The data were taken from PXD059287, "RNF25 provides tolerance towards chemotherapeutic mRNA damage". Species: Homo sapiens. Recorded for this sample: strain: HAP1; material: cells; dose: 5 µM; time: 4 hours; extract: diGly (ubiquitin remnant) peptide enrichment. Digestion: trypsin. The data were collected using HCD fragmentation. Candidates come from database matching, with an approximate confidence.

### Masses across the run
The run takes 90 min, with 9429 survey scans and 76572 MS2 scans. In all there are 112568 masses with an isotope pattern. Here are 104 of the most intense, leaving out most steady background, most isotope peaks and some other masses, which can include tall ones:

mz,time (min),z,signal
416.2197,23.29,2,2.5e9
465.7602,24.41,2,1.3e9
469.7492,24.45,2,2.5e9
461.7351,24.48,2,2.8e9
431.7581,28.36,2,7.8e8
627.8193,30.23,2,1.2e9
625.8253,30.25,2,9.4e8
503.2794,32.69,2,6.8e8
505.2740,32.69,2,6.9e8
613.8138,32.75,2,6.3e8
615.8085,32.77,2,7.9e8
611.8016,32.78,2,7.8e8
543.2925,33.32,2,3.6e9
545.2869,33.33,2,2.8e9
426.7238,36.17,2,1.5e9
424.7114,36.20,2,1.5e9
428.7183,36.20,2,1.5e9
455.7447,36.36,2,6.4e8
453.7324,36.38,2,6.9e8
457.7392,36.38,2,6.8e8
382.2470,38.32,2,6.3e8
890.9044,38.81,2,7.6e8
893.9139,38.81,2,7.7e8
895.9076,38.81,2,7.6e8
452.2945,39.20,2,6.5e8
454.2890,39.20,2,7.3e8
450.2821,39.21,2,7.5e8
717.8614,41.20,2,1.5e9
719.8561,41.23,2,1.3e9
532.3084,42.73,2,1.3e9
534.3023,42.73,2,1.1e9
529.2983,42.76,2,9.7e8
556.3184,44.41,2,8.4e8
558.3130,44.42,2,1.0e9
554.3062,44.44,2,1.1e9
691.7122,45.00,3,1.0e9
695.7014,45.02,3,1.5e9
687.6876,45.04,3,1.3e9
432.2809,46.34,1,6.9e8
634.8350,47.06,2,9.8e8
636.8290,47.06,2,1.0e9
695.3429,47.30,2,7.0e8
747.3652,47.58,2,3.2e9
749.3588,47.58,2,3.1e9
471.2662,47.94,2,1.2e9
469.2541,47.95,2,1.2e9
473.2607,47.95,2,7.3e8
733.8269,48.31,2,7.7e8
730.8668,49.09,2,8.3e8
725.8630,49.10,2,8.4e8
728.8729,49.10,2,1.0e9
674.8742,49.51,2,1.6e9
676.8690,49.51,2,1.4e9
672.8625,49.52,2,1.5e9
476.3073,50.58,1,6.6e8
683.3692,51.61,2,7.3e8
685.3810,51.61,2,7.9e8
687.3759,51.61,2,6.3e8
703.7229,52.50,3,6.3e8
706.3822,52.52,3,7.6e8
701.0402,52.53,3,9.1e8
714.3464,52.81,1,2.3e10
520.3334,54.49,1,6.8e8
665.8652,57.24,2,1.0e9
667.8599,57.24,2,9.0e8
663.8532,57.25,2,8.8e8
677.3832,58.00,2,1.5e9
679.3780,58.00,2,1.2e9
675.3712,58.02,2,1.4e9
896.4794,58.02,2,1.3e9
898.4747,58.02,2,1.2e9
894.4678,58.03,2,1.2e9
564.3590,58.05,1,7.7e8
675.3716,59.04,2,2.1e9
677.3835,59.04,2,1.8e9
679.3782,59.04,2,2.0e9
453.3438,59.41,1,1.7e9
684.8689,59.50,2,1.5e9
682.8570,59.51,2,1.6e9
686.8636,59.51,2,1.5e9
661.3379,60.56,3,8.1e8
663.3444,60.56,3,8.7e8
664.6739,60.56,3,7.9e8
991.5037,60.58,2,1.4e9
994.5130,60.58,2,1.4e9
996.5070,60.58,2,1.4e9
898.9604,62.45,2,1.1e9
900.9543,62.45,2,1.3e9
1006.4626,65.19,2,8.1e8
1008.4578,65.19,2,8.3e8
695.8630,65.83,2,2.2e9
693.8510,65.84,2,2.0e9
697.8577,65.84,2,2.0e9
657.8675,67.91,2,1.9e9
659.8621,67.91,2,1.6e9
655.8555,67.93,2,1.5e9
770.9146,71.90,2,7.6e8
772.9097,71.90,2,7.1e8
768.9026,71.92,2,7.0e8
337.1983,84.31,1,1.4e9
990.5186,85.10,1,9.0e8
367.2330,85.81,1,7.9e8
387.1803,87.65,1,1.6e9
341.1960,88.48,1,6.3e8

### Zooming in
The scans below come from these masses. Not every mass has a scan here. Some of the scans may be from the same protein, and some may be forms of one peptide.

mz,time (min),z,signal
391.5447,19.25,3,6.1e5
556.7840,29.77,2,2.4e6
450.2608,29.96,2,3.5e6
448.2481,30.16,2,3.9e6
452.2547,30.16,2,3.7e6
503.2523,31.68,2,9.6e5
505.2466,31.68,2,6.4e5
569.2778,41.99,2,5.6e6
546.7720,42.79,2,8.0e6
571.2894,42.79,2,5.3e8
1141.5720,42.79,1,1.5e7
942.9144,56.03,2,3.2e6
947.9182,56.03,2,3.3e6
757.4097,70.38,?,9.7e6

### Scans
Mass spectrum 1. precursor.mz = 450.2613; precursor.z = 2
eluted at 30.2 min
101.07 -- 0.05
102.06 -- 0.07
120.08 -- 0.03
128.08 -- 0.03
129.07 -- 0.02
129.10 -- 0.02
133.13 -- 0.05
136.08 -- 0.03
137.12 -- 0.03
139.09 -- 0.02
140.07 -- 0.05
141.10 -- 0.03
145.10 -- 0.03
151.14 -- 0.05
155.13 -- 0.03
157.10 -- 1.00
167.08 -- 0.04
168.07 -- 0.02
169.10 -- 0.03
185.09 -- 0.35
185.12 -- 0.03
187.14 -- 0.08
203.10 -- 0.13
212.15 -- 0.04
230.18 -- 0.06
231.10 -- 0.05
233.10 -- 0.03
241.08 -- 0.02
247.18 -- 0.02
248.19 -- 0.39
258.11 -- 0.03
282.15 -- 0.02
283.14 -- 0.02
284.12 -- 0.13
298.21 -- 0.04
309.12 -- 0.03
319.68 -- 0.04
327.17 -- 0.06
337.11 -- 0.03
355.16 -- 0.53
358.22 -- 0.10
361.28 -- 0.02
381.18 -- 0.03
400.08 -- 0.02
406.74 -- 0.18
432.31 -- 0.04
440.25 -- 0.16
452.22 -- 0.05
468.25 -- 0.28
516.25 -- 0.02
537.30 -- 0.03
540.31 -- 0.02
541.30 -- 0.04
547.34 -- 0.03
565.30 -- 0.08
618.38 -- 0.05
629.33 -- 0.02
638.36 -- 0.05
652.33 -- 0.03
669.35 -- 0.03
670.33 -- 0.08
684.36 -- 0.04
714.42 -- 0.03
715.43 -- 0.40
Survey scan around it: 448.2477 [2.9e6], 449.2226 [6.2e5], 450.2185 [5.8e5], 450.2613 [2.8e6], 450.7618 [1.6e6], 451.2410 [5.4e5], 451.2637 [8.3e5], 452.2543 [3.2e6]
Putative peptide: SPPADAIPK(+4)
Match confidence: almost certain, 99%
From: Regulator of chromosome condensation (RCC1, P18754)
Interpreted peaks: 133.13 [y1-H2O]; 141.10 [PA-CO internal]; 151.14 [y1]; 157.10 [a2]; 167.08 [b2-H2O]; 169.10 [PA internal]; 185.09 [b2]; 230.18 [y2-H2O]; 248.19 [y2]; 258.11 [ADA internal]; 282.15 [b3]; 284.12 [PAD internal]; 355.16 [PADA internal]; 358.22 [y7^2+]; 361.28 [y3]; 381.18 [PPAD internal]; 406.74 [y8^2+]; 432.31 [y4]; 452.22 [PPADA internal]; 468.25 [PADAI internal]; 547.34 [y5]; 565.30 [PPADAI internal]; 618.38 [y6]; 652.33 [b7]; 715.43 [y7]

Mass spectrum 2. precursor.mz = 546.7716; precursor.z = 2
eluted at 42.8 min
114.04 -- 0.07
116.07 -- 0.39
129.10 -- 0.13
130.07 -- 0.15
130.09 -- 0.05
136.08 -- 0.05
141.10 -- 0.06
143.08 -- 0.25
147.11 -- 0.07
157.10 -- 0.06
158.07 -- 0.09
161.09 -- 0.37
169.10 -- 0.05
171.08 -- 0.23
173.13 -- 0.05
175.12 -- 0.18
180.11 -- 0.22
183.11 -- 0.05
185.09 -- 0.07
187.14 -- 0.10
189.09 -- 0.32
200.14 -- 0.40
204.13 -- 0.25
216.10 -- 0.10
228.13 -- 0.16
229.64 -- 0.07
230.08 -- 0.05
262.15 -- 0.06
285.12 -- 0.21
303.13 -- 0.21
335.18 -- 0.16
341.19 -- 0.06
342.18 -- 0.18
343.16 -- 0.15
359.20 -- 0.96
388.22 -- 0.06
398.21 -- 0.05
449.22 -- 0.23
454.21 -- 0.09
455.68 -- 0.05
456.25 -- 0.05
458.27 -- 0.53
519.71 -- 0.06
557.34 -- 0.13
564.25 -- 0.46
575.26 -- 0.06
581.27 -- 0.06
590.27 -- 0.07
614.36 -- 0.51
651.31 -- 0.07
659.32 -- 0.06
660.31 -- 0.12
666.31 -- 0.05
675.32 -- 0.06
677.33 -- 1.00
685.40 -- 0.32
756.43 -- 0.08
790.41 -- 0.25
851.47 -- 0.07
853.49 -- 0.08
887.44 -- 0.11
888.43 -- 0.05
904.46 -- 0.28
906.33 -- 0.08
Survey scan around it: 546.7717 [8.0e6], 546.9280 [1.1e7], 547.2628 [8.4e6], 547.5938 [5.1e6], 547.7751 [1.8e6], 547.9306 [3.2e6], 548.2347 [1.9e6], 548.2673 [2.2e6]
Putative peptide: STNILDNMGK
Match confidence: almost certain, 99%
From: WD repeat and HMG-box DNA-binding protein 1 (WDHD1, O75717)
Interpreted peaks: 129.10 [y1-H2O]; 130.09 [y1-NH3]; 147.11 [y1]; 161.09 [a2]; 171.08 [b2-H2O]; 189.09 [b2]; 204.13 [y2]; 285.12 [b3-H2O]; 303.13 [b3]; 335.18 [y3]; 398.21 [b4-H2O]; 449.22 [y4]; 456.25 [NILD internal]; 564.25 [y5]; 659.32 [y6-H2O]; 677.33 [y6]; 790.41 [y7]; 887.44 [y8-NH3]; 904.46 [y8]

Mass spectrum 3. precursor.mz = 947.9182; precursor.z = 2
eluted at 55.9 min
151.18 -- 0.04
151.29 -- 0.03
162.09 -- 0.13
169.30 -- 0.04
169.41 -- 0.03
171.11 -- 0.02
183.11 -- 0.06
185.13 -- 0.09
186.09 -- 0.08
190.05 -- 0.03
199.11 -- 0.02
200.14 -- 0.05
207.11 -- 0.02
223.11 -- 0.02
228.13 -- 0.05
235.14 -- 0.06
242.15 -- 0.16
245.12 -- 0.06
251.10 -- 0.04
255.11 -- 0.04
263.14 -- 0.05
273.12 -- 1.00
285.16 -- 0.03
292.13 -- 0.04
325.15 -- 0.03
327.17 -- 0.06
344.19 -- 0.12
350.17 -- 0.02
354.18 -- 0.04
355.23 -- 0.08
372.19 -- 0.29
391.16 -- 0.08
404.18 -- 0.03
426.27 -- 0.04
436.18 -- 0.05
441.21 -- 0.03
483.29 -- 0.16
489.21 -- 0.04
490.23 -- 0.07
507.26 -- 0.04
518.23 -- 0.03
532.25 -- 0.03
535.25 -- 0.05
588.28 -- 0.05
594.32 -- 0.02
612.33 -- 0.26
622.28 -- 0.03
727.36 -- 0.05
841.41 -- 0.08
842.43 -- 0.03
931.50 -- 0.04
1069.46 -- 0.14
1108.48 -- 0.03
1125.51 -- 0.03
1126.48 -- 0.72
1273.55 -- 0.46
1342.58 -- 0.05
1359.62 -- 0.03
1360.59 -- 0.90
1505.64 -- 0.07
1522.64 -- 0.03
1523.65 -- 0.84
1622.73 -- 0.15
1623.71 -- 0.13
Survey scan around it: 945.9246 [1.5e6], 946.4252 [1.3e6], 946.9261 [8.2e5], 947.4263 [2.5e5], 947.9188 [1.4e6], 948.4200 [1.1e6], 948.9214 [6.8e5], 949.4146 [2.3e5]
Putative peptide: SGQVYSFGC[+125.0477]NDEGALGR[+10.0083]
Match confidence: highly likely, 90%
From: Regulator of chromosome condensation (RCC1, P18754)
Interpreted peaks: 171.11 [LG internal]; 185.13 [y1]; 186.09 [GQ internal]; 200.14 [QV-CO internal]; 223.11 [YS-CO internal]; 228.13 [QV internal]; 235.14 [VY-CO internal]; 242.15 [y2]; 245.12 [a3]; 251.10 [YS internal]; 255.11 [b3-H2O]; 263.14 [VY internal]; 273.12 [b3]; 285.16 [GQV internal]; 292.13 [SFG internal]; 344.19 [a4]; 350.17 [VYS internal]; 354.18 [b4-H2O]; 355.23 [y3]; 372.19 [b4]; 426.27 [y4]; 483.29 [y5]; 507.26 [a5]; 518.23 [b5-NH3]; 535.25 [b5]; 612.33 [y6]; 622.28 [b6]; 727.36 [y7]; 841.41 [y8]; 1069.46 [y9]; 1108.48 [y10-H2O]; 1126.48 [y10]; 1273.55 [y11]; 1342.58 [y12-H2O]; 1360.59 [y12]; 1505.64 [y13-H2O]; 1523.65 [y13]; 1622.73 [y14]

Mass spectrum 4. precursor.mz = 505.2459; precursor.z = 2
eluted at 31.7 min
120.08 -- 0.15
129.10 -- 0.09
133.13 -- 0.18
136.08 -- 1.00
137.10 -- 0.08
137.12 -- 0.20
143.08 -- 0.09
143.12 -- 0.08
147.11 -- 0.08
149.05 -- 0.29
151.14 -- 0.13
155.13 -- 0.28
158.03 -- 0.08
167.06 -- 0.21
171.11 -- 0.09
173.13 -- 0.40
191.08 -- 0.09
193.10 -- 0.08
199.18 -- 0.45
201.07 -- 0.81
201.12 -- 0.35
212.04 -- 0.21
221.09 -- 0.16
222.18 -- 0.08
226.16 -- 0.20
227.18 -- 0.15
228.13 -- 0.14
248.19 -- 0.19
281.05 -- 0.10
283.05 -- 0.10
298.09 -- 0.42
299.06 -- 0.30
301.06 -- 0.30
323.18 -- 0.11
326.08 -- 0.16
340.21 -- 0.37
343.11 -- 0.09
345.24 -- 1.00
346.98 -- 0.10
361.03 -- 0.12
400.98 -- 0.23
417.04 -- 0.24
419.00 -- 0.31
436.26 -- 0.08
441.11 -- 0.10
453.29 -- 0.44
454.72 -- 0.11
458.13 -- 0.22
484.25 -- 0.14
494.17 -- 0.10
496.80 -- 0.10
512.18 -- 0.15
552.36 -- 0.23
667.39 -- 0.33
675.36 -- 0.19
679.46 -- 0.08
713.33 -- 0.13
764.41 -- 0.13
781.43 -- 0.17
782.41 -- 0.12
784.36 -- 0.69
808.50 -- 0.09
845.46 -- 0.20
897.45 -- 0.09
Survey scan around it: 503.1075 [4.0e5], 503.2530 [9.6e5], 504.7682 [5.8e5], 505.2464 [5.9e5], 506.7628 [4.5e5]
Putative peptide: C[+125.0477]NDVINAK[+8.0142]
Match confidence: highly likely, 90%
From: WD repeat and HMG-box DNA-binding protein 1 (WDHD1, O75717)
Interpreted peaks: 137.12 [y1-H2O]; 155.13 [y1]; 201.07 [a1]; 226.16 [y2]; 323.18 [y3-NH3]; 326.08 [b2-NH3]; 340.21 [y3]; 343.11 [b2]; 436.26 [y4-NH3]; 441.11 [b3-NH3]; 453.29 [y4]; 458.13 [b3]; 552.36 [y5]; 667.39 [y6]; 764.41 [y7-NH3]; 781.43 [y7]

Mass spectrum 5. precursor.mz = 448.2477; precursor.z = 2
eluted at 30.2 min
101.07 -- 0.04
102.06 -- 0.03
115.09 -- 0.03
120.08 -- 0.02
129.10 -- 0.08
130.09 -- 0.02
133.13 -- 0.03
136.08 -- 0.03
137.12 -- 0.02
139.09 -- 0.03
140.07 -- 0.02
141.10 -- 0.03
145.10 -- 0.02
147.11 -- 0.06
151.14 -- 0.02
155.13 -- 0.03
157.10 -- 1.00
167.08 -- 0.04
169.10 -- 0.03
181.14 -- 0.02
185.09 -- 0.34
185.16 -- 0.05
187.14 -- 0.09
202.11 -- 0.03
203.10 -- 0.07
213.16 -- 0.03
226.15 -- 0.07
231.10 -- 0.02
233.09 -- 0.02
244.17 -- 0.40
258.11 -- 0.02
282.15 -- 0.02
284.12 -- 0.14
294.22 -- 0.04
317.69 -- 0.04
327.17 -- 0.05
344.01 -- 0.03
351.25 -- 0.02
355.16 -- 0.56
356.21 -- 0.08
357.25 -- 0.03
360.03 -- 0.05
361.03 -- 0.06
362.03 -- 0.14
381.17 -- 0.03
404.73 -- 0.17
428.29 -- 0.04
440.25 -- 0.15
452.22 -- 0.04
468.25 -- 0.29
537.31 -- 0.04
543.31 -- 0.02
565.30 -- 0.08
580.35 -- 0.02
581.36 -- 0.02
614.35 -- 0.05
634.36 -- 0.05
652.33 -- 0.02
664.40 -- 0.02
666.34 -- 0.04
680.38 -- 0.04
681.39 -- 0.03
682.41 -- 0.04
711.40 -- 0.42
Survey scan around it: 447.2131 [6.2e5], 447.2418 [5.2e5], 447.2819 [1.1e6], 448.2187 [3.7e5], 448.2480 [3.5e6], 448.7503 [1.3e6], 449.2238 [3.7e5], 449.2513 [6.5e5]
Against scan 1, this peptide measures about 4.03 Da lighter. Recurring here: that scan's b2, b3 and b7. Shifted by that mass: scan 1's y1 to 147.11, y2 to 244.17, y3 to 357.25, y4 to 428.29, y5 to 543.31.
Putative peptide: SPPADAIPK
Match confidence: almost certain, 99%
From: Regulator of chromosome condensation (RCC1, P18754)
Interpreted peaks: 129.10 [y1-H2O]; 130.09 [y1-NH3]; 141.10 [PA-CO internal]; 147.11 [y1]; 157.10 [a2]; 167.08 [b2-H2O]; 169.10 [PA internal]; 185.09 [b2]; 226.15 [y2-H2O]; 244.17 [y2]; 258.11 [ADA internal]; 282.15 [b3]; 284.12 [PAD internal]; 355.16 [PADA internal]; 356.21 [y7^2+]; 357.25 [y3]; 381.17 [PPAD internal]; 404.73 [y8^2+]; 428.29 [y4]; 452.22 [PPADA internal]; 468.25 [PADAI internal]; 543.31 [y5]; 565.30 [PPADAI internal]; 614.35 [y6]; 652.33 [b7]; 711.40 [y7]

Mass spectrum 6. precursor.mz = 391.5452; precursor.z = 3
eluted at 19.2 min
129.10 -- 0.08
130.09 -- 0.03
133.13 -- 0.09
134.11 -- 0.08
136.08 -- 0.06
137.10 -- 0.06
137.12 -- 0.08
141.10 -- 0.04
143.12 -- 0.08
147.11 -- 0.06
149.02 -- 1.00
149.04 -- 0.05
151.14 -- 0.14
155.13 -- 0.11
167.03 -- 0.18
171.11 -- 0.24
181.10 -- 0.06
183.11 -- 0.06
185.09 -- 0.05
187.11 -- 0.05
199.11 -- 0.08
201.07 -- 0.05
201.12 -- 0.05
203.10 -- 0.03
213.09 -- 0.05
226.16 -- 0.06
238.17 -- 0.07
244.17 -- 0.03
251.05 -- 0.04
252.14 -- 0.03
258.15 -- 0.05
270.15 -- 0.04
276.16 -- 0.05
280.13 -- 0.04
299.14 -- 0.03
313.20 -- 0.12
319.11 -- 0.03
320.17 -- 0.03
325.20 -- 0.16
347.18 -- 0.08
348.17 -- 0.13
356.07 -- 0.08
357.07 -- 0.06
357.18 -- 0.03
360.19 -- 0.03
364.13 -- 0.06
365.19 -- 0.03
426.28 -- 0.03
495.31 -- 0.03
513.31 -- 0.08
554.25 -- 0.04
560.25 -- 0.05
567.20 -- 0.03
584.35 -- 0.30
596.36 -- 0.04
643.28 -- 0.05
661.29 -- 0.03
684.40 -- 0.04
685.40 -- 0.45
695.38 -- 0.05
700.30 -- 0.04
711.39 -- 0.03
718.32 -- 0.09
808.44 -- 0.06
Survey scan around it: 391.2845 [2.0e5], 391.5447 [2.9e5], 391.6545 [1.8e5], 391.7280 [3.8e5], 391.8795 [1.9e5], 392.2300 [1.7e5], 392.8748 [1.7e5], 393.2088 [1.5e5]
Putative peptide: QVHPDTGISSK(+4)
Match confidence: almost certain, 99%
From: Histone H2B type 1-D (H2BC5, P58876) (or a close relative)
Interpreted peaks: 133.13 [y1-H2O]; 134.11 [y1-NH3]; 151.14 [y1]; 238.17 [y2]; 280.13 [b5-H2O^2+]; 325.20 [y3]; 347.18 [b3-H2O]; 348.17 [b3-NH3]; 365.19 [b3]; 495.31 [y5]; 560.25 [b5-NH3]; 596.36 [y6]; 661.29 [b6-NH3]; 711.39 [y7]; 718.32 [b7-NH3]; 808.44 [y8]

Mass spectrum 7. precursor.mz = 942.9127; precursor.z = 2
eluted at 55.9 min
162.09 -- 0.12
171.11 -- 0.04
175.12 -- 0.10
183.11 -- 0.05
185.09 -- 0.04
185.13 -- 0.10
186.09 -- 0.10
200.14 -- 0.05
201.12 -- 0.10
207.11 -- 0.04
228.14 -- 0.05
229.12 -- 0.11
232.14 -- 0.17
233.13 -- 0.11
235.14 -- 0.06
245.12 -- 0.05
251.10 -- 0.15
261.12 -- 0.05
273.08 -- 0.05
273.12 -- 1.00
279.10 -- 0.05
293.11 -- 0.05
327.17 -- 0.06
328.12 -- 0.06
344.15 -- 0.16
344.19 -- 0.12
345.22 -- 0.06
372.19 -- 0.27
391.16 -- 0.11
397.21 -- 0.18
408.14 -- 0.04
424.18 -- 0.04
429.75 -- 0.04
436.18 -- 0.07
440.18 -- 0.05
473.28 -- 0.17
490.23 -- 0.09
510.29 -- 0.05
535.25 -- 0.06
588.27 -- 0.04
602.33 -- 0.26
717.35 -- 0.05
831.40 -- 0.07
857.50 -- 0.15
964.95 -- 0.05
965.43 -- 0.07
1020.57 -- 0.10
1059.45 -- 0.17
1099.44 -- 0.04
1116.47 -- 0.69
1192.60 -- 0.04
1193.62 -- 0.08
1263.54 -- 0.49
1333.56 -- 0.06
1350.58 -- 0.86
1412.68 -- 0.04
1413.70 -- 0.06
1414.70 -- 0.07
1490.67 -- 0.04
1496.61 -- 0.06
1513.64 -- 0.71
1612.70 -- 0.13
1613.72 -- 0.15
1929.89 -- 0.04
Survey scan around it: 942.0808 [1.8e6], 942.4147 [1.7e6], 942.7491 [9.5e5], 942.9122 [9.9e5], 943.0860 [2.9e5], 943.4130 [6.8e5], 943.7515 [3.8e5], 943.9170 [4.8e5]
Relative to scan 3, this peptide measures about 10.01 Da lighter. Recurring here: scan 3's b3, b4 and b5. Moved by the same mass: scan 3's y1 to 175.12, y2 to 232.14, y3 to 345.22, y5 to 473.28, y6 to 602.33.
Putative peptide: SGQVYSFGC[+125.0477]NDEGALGR
Match confidence: highly likely, 90%
From: Regulator of chromosome condensation (RCC1, P18754)
Interpreted peaks: 171.11 [LG internal]; 175.12 [y1]; 185.13 [AL internal]; 186.09 [GQ internal]; 200.14 [QV-CO internal]; 228.14 [QV internal]; 232.14 [y2]; 245.12 [a3]; 251.10 [YS internal]; 273.12 [b3]; 344.19 [a4]; 345.22 [y3]; 372.19 [b4]; 473.28 [y5]; 535.25 [b5]; 602.33 [y6]; 717.35 [y7]; 831.40 [y8]; 1059.45 [y9]; 1099.44 [y10-NH3]; 1116.47 [y10]; 1263.54 [y11]; 1333.56 [y12-NH3]; 1350.58 [y12]; 1496.61 [y13-NH3]; 1513.64 [y13]; 1612.70 [y14]

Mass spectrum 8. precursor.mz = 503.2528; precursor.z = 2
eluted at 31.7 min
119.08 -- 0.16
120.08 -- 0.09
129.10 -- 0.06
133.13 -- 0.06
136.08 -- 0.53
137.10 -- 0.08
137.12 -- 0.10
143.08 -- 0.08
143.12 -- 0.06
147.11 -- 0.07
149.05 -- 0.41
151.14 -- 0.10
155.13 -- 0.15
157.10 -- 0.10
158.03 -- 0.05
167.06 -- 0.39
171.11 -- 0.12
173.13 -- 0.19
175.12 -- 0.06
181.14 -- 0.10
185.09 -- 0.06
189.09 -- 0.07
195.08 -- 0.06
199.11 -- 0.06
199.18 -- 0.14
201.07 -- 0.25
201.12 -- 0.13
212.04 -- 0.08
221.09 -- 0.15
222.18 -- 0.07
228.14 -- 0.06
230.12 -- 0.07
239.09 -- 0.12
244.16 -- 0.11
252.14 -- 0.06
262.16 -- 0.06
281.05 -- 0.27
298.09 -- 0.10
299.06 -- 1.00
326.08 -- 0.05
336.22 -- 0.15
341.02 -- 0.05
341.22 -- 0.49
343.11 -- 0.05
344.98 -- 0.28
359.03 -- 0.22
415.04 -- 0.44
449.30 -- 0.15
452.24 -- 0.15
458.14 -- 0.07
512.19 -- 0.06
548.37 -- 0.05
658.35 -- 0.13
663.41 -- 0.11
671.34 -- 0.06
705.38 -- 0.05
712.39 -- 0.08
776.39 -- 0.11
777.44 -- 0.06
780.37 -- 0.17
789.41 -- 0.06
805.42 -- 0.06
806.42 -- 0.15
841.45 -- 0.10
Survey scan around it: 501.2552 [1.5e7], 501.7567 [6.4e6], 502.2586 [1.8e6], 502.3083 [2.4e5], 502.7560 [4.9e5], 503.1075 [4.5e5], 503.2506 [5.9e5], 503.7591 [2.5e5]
Relative to scan 4, this peptide measures about 3.99 Da lighter. Shared peaks include that scan's b2 and b3. Moved by the same mass: that scan's y1 to 151.14, y2 to 222.18, y3 to 336.22, y4 to 449.30, y5 to 548.37.
Putative peptide: C[+125.0477]NDVINAK[+4.0251]
Match confidence: highly likely, 90%
From: WD repeat and HMG-box DNA-binding protein 1 (WDHD1, O75717)
Interpreted peaks: 133.13 [y1-H2O]; 151.14 [y1]; 201.07 [a1]; 222.18 [y2]; 326.08 [b2-NH3]; 336.22 [y3]; 343.11 [b2]; 449.30 [y4]; 458.14 [b3]; 548.37 [y5]; 663.41 [y6]; 777.44 [y7]

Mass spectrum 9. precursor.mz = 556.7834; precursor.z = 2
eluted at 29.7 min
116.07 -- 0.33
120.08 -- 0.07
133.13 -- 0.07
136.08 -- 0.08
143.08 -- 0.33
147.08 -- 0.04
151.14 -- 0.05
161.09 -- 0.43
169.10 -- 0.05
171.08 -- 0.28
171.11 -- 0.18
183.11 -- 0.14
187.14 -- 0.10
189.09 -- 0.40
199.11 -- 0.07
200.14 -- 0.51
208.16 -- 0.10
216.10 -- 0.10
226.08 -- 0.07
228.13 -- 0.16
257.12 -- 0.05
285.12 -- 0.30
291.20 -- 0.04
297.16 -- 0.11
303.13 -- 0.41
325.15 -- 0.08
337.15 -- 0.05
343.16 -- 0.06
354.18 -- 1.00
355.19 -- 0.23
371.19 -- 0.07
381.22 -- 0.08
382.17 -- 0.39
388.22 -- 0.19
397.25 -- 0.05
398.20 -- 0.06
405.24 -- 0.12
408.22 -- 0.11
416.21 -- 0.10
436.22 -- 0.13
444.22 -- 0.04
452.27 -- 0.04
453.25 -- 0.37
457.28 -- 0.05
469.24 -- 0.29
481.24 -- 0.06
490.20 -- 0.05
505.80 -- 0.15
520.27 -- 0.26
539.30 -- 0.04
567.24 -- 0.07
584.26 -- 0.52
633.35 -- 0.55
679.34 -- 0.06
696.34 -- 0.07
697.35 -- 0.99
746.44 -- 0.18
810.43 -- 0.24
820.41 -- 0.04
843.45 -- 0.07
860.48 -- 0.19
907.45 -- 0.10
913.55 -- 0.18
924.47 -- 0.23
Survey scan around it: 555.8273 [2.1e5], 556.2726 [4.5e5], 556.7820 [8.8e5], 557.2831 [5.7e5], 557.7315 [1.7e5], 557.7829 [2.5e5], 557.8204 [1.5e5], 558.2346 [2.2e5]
Compared with scan 2, this peptide measures about 20.02 Da heavier. The peaks in common include scan 2's b2 and b3. Shifted by that mass: that scan's y4 to 469.24, y5 to 584.26, y6 to 697.35, y7 to 810.43, y8 to 924.47.
Putative peptide: STNILDNM(ox)GK(+4)
Match confidence: almost certain, 99%
From: WD repeat and HMG-box DNA-binding protein 1 (WDHD1, O75717)
Interpreted peaks: 133.13 [y1-H2O]; 151.14 [y1]; 161.09 [a2]; 171.08 [b2-H2O]; 189.09 [b2]; 208.16 [y2]; 285.12 [b3-H2O]; 291.20 [y3-CH4SO]; 303.13 [b3]; 343.16 [LDN internal]; 388.22 [a4]; 398.20 [b4-H2O]; 405.24 [y4-CH4SO]; 416.21 [b4]; 469.24 [y4]; 490.20 [LDNM(ox) internal]; 520.27 [y5-CH4SO]; 567.24 [y5-NH3]; 584.26 [y5]; 633.35 [y6-CH4SO]; 679.34 [y6-H2O]; 697.35 [y6]; 746.44 [y7-CH4SO]; 810.43 [y7]; 860.48 [y8-CH4SO]; 907.45 [y8-NH3]; 924.47 [y8]

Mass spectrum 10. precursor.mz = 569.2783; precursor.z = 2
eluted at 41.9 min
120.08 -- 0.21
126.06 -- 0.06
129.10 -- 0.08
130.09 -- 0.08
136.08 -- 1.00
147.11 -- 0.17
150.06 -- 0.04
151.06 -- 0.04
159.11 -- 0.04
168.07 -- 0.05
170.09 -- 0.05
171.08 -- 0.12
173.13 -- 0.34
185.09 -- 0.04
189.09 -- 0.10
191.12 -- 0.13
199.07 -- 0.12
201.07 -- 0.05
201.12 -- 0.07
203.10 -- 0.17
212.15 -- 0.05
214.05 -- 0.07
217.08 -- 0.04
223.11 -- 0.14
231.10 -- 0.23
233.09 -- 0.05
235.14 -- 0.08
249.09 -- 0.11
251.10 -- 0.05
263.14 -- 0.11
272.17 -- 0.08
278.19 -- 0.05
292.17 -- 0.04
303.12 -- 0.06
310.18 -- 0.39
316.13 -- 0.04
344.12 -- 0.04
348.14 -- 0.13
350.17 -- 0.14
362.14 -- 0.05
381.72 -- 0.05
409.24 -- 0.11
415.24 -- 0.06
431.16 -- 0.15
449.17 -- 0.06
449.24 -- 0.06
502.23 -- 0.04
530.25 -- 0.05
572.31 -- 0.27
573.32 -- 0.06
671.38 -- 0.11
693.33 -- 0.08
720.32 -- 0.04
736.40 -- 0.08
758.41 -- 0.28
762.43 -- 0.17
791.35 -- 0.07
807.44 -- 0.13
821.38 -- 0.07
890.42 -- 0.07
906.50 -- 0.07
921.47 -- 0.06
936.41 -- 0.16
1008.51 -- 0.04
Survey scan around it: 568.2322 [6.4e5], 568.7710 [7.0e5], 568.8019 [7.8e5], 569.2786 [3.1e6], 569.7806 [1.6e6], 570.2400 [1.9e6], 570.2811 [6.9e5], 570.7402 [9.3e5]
Putative peptide: ESYSVYVYK
Match confidence: almost certain, 99%
From: Histone H2B type 1-D (H2BC5, P58876) (or a close relative)
Interpreted peaks: 129.10 [y1-H2O]; 130.09 [y1-NH3]; 136.08 [imm. Y]; 147.11 [y1]; 189.09 [a2]; 199.07 [b2-H2O]; 217.08 [b2]; 292.17 [y2-H2O]; 310.18 [y2]; 350.17 [YSV internal]; 362.14 [b3-H2O]; 409.24 [y3]; 449.17 [b4-H2O]; 449.24 [SVYV internal]; 572.31 [y4]; 671.38 [y5]; 758.41 [y6]; 921.47 [y7]; 1008.51 [y8]

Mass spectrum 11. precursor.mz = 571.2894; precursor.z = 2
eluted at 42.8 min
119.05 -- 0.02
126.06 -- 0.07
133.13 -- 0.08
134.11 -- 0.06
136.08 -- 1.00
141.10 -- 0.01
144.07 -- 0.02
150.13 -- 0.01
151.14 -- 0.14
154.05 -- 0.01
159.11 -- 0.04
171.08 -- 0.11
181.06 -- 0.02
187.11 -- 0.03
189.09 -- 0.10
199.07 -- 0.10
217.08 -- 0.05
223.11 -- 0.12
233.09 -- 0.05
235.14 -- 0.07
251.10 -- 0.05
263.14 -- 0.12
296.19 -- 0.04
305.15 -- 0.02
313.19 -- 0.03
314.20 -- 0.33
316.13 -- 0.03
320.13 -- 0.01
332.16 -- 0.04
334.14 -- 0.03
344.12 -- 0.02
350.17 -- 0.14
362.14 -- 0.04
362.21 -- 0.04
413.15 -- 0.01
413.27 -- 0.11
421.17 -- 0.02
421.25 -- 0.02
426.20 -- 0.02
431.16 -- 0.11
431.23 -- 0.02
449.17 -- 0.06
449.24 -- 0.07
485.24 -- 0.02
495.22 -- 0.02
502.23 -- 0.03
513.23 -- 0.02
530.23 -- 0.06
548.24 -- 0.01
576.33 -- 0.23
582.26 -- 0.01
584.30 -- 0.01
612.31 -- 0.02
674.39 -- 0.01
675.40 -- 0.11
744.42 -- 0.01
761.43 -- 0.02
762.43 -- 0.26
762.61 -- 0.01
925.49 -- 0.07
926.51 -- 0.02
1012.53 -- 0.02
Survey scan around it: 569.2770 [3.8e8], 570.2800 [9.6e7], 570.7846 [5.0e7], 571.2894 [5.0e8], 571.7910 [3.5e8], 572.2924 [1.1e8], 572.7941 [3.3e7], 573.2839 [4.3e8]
Compared with scan 10, this peptide measures about 4.02 Da heavier. Shared peaks include scan 10's b2. Moved by the same mass: scan 10's y1 to 151.14, y2 to 314.20, y3 to 413.27, y4 to 576.33, y5 to 675.40.
Putative peptide: ESYSVYVYK(+4)
Match confidence: almost certain, 99%
From: Histone H2B type 1-D (H2BC5, P58876) (or a close relative)
Interpreted peaks: 133.13 [y1-H2O]; 134.11 [y1-NH3]; 136.08 [imm. Y]; 151.14 [y1]; 159.11 [SV-CO internal]; 187.11 [SV internal]; 189.09 [a2]; 199.07 [b2-H2O]; 217.08 [b2]; 223.11 [SY-CO internal]; 233.09 [SY-H2O internal]; 235.14 [VY-CO internal]; 251.10 [SY internal]; 263.14 [VY internal]; 296.19 [y2-H2O]; 314.20 [y2]; 332.16 [YSV-H2O internal]; 350.17 [YSV internal]; 362.14 [b3-H2O]; 362.21 [VYV internal]; 413.27 [y3]; 426.20 [YVY internal]; 449.17 [b4-H2O]; 449.24 [SVYV internal]; 513.23 [YSVY internal]; 548.24 [b5-H2O]; 576.33 [y4]; 675.40 [y5]; 744.42 [y6-H2O]; 762.43 [y6]; 925.49 [y7]; 1012.53 [y8]

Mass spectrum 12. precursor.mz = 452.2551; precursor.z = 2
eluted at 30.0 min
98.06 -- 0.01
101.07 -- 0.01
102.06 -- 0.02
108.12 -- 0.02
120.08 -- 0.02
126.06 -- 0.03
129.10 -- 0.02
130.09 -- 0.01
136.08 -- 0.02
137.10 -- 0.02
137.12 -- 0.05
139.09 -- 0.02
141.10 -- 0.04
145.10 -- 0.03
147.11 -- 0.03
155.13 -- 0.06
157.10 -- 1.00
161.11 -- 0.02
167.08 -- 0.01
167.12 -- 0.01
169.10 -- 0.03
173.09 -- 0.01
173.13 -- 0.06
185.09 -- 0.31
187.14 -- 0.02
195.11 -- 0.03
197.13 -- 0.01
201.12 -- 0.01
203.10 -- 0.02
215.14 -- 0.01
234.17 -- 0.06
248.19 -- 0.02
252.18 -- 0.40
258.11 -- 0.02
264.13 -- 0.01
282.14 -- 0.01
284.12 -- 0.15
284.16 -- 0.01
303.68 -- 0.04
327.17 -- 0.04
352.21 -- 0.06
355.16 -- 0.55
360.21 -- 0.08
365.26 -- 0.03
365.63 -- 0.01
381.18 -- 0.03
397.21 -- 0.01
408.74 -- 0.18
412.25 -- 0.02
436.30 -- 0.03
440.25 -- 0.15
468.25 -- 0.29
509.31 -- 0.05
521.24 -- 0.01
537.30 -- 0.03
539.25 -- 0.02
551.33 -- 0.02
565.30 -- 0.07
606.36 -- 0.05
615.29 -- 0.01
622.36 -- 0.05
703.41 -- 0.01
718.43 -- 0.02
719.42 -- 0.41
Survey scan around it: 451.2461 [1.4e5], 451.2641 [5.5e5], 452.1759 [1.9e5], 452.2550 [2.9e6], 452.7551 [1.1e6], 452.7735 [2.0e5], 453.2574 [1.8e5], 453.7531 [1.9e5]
Compared with scan 5, the neutral mass is about 8.01 Da heavier. Shared peaks include scan 5's b2 and b3. Shifted by that mass: that scan's y1 to 155.13, y2 to 252.18, y3 to 365.26, y4 to 436.30, y5 to 551.33.
Putative peptide: SPPADAIPK(+8)
Match confidence: almost certain, 99%
From: Regulator of chromosome condensation (RCC1, P18754)
Interpreted peaks: 137.12 [y1-H2O]; 141.10 [PA-CO internal]; 155.13 [y1]; 157.10 [a2]; 167.08 [b2-H2O]; 167.12 [PP-CO internal]; 169.10 [PA internal]; 185.09 [b2]; 195.11 [PP internal]; 234.17 [y2-H2O]; 252.18 [y2]; 258.11 [ADA internal]; 264.13 [b3-H2O]; 282.14 [b3]; 284.12 [PAD internal]; 355.16 [PADA internal]; 360.21 [y7^2+]; 365.26 [y3]; 381.18 [PPAD internal]; 397.21 [DAIP internal]; 408.74 [y8^2+]; 436.30 [y4]; 468.25 [PADAI internal]; 521.24 [b6-H2O]; 539.25 [b6]; 551.33 [y5]; 565.30 [PPADAI internal]; 622.36 [y6]; 719.42 [y7]

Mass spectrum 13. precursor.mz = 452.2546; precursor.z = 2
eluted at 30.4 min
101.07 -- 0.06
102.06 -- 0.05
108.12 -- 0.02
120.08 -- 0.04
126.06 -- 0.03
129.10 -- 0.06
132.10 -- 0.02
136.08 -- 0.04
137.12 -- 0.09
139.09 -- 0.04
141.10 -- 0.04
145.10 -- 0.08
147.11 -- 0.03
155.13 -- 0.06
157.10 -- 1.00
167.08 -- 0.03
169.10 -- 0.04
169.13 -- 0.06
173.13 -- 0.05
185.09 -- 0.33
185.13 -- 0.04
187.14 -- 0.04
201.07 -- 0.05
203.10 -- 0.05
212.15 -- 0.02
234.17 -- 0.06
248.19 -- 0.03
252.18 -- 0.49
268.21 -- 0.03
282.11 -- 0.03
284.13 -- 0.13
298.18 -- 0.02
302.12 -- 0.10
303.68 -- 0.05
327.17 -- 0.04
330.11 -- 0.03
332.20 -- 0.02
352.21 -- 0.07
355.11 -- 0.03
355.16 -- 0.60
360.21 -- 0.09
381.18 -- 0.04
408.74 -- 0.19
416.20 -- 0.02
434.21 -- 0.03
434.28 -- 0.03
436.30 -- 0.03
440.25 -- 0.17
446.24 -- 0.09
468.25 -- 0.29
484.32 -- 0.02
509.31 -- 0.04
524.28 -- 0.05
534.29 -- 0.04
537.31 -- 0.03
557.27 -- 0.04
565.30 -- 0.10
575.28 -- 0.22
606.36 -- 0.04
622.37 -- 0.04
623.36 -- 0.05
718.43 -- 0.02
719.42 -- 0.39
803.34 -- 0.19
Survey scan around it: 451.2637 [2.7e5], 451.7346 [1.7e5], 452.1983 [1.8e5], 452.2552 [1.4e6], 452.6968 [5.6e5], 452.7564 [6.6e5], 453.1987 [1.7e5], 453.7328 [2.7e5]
Same precursor as scan 12 and at about the same time. Recurring here: that scan's b2, y1, y2, y4, y6, y7, y7^2+ and y8^2+.
Putative peptide: SPPADAIPK(+8)
Match confidence: almost certain, 99%
From: Regulator of chromosome condensation (RCC1, P18754)
Interpreted peaks: 137.12 [y1-H2O]; 141.10 [PA-CO internal]; 155.13 [y1]; 157.10 [a2]; 167.08 [b2-H2O]; 169.10 [PA internal]; 185.09 [b2]; 185.13 [AI internal]; 234.17 [y2-H2O]; 252.18 [y2]; 284.13 [PAD internal]; 355.16 [PADA internal]; 360.21 [y7^2+]; 381.18 [PPAD internal]; 408.74 [y8^2+]; 436.30 [y4]; 468.25 [PADAI internal]; 565.30 [PPADAI internal]; 622.37 [y6]; 719.42 [y7]

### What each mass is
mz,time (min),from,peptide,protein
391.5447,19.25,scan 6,QVHPDTGISSK(+4),H2BC5 (or a close relative)
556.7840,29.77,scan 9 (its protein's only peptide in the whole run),STNILDNM(ox)GK(+4),WDHD1 (rests on one peptide)
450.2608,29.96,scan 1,SPPADAIPK(+4),RCC1
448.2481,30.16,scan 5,SPPADAIPK,RCC1
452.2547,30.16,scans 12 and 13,SPPADAIPK(+8),RCC1
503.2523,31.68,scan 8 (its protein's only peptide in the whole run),C[+125.0477]NDVINAK[+4.0251],WDHD1 (rests on one peptide)
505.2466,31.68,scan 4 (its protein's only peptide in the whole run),C[+125.0477]NDVINAK[+8.0142],WDHD1 (rests on one peptide)
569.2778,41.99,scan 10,ESYSVYVYK,H2BC5 (or a close relative)
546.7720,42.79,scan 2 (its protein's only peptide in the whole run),STNILDNMGK,WDHD1 (rests on one peptide)
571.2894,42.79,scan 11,ESYSVYVYK(+4),H2BC5 (or a close relative)
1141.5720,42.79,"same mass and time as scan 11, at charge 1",ESYSVYVYK(+4),H2BC5 (or a close relative)
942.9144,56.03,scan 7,SGQVYSFGC[+125.0477]NDEGALGR,RCC1
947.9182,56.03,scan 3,SGQVYSFGC[+125.0477]NDEGALGR[+10.0083],RCC1
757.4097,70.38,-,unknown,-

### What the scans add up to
- Scans 1, 3, 5, 7, 12 and 13: 2 peptides of Regulator of chromosome condensation (RCC1, P18754). These scans cover residues 11-19 and 85-101 of its 421 residues.
- Scans 2, 4, 8 and 9: 2 peptides of WD repeat and HMG-box DNA-binding protein 1 (WDHD1, O75717). These scans cover residues 180-187 and 932-941 of its 1129 residues.
- Scans 6, 10 and 11: 2 peptides of Histone H2B type 1-D (H2BC5, P58876). These scans cover residues 36-44 and 48-58 of its 126 residues. Each could also come from a close relative.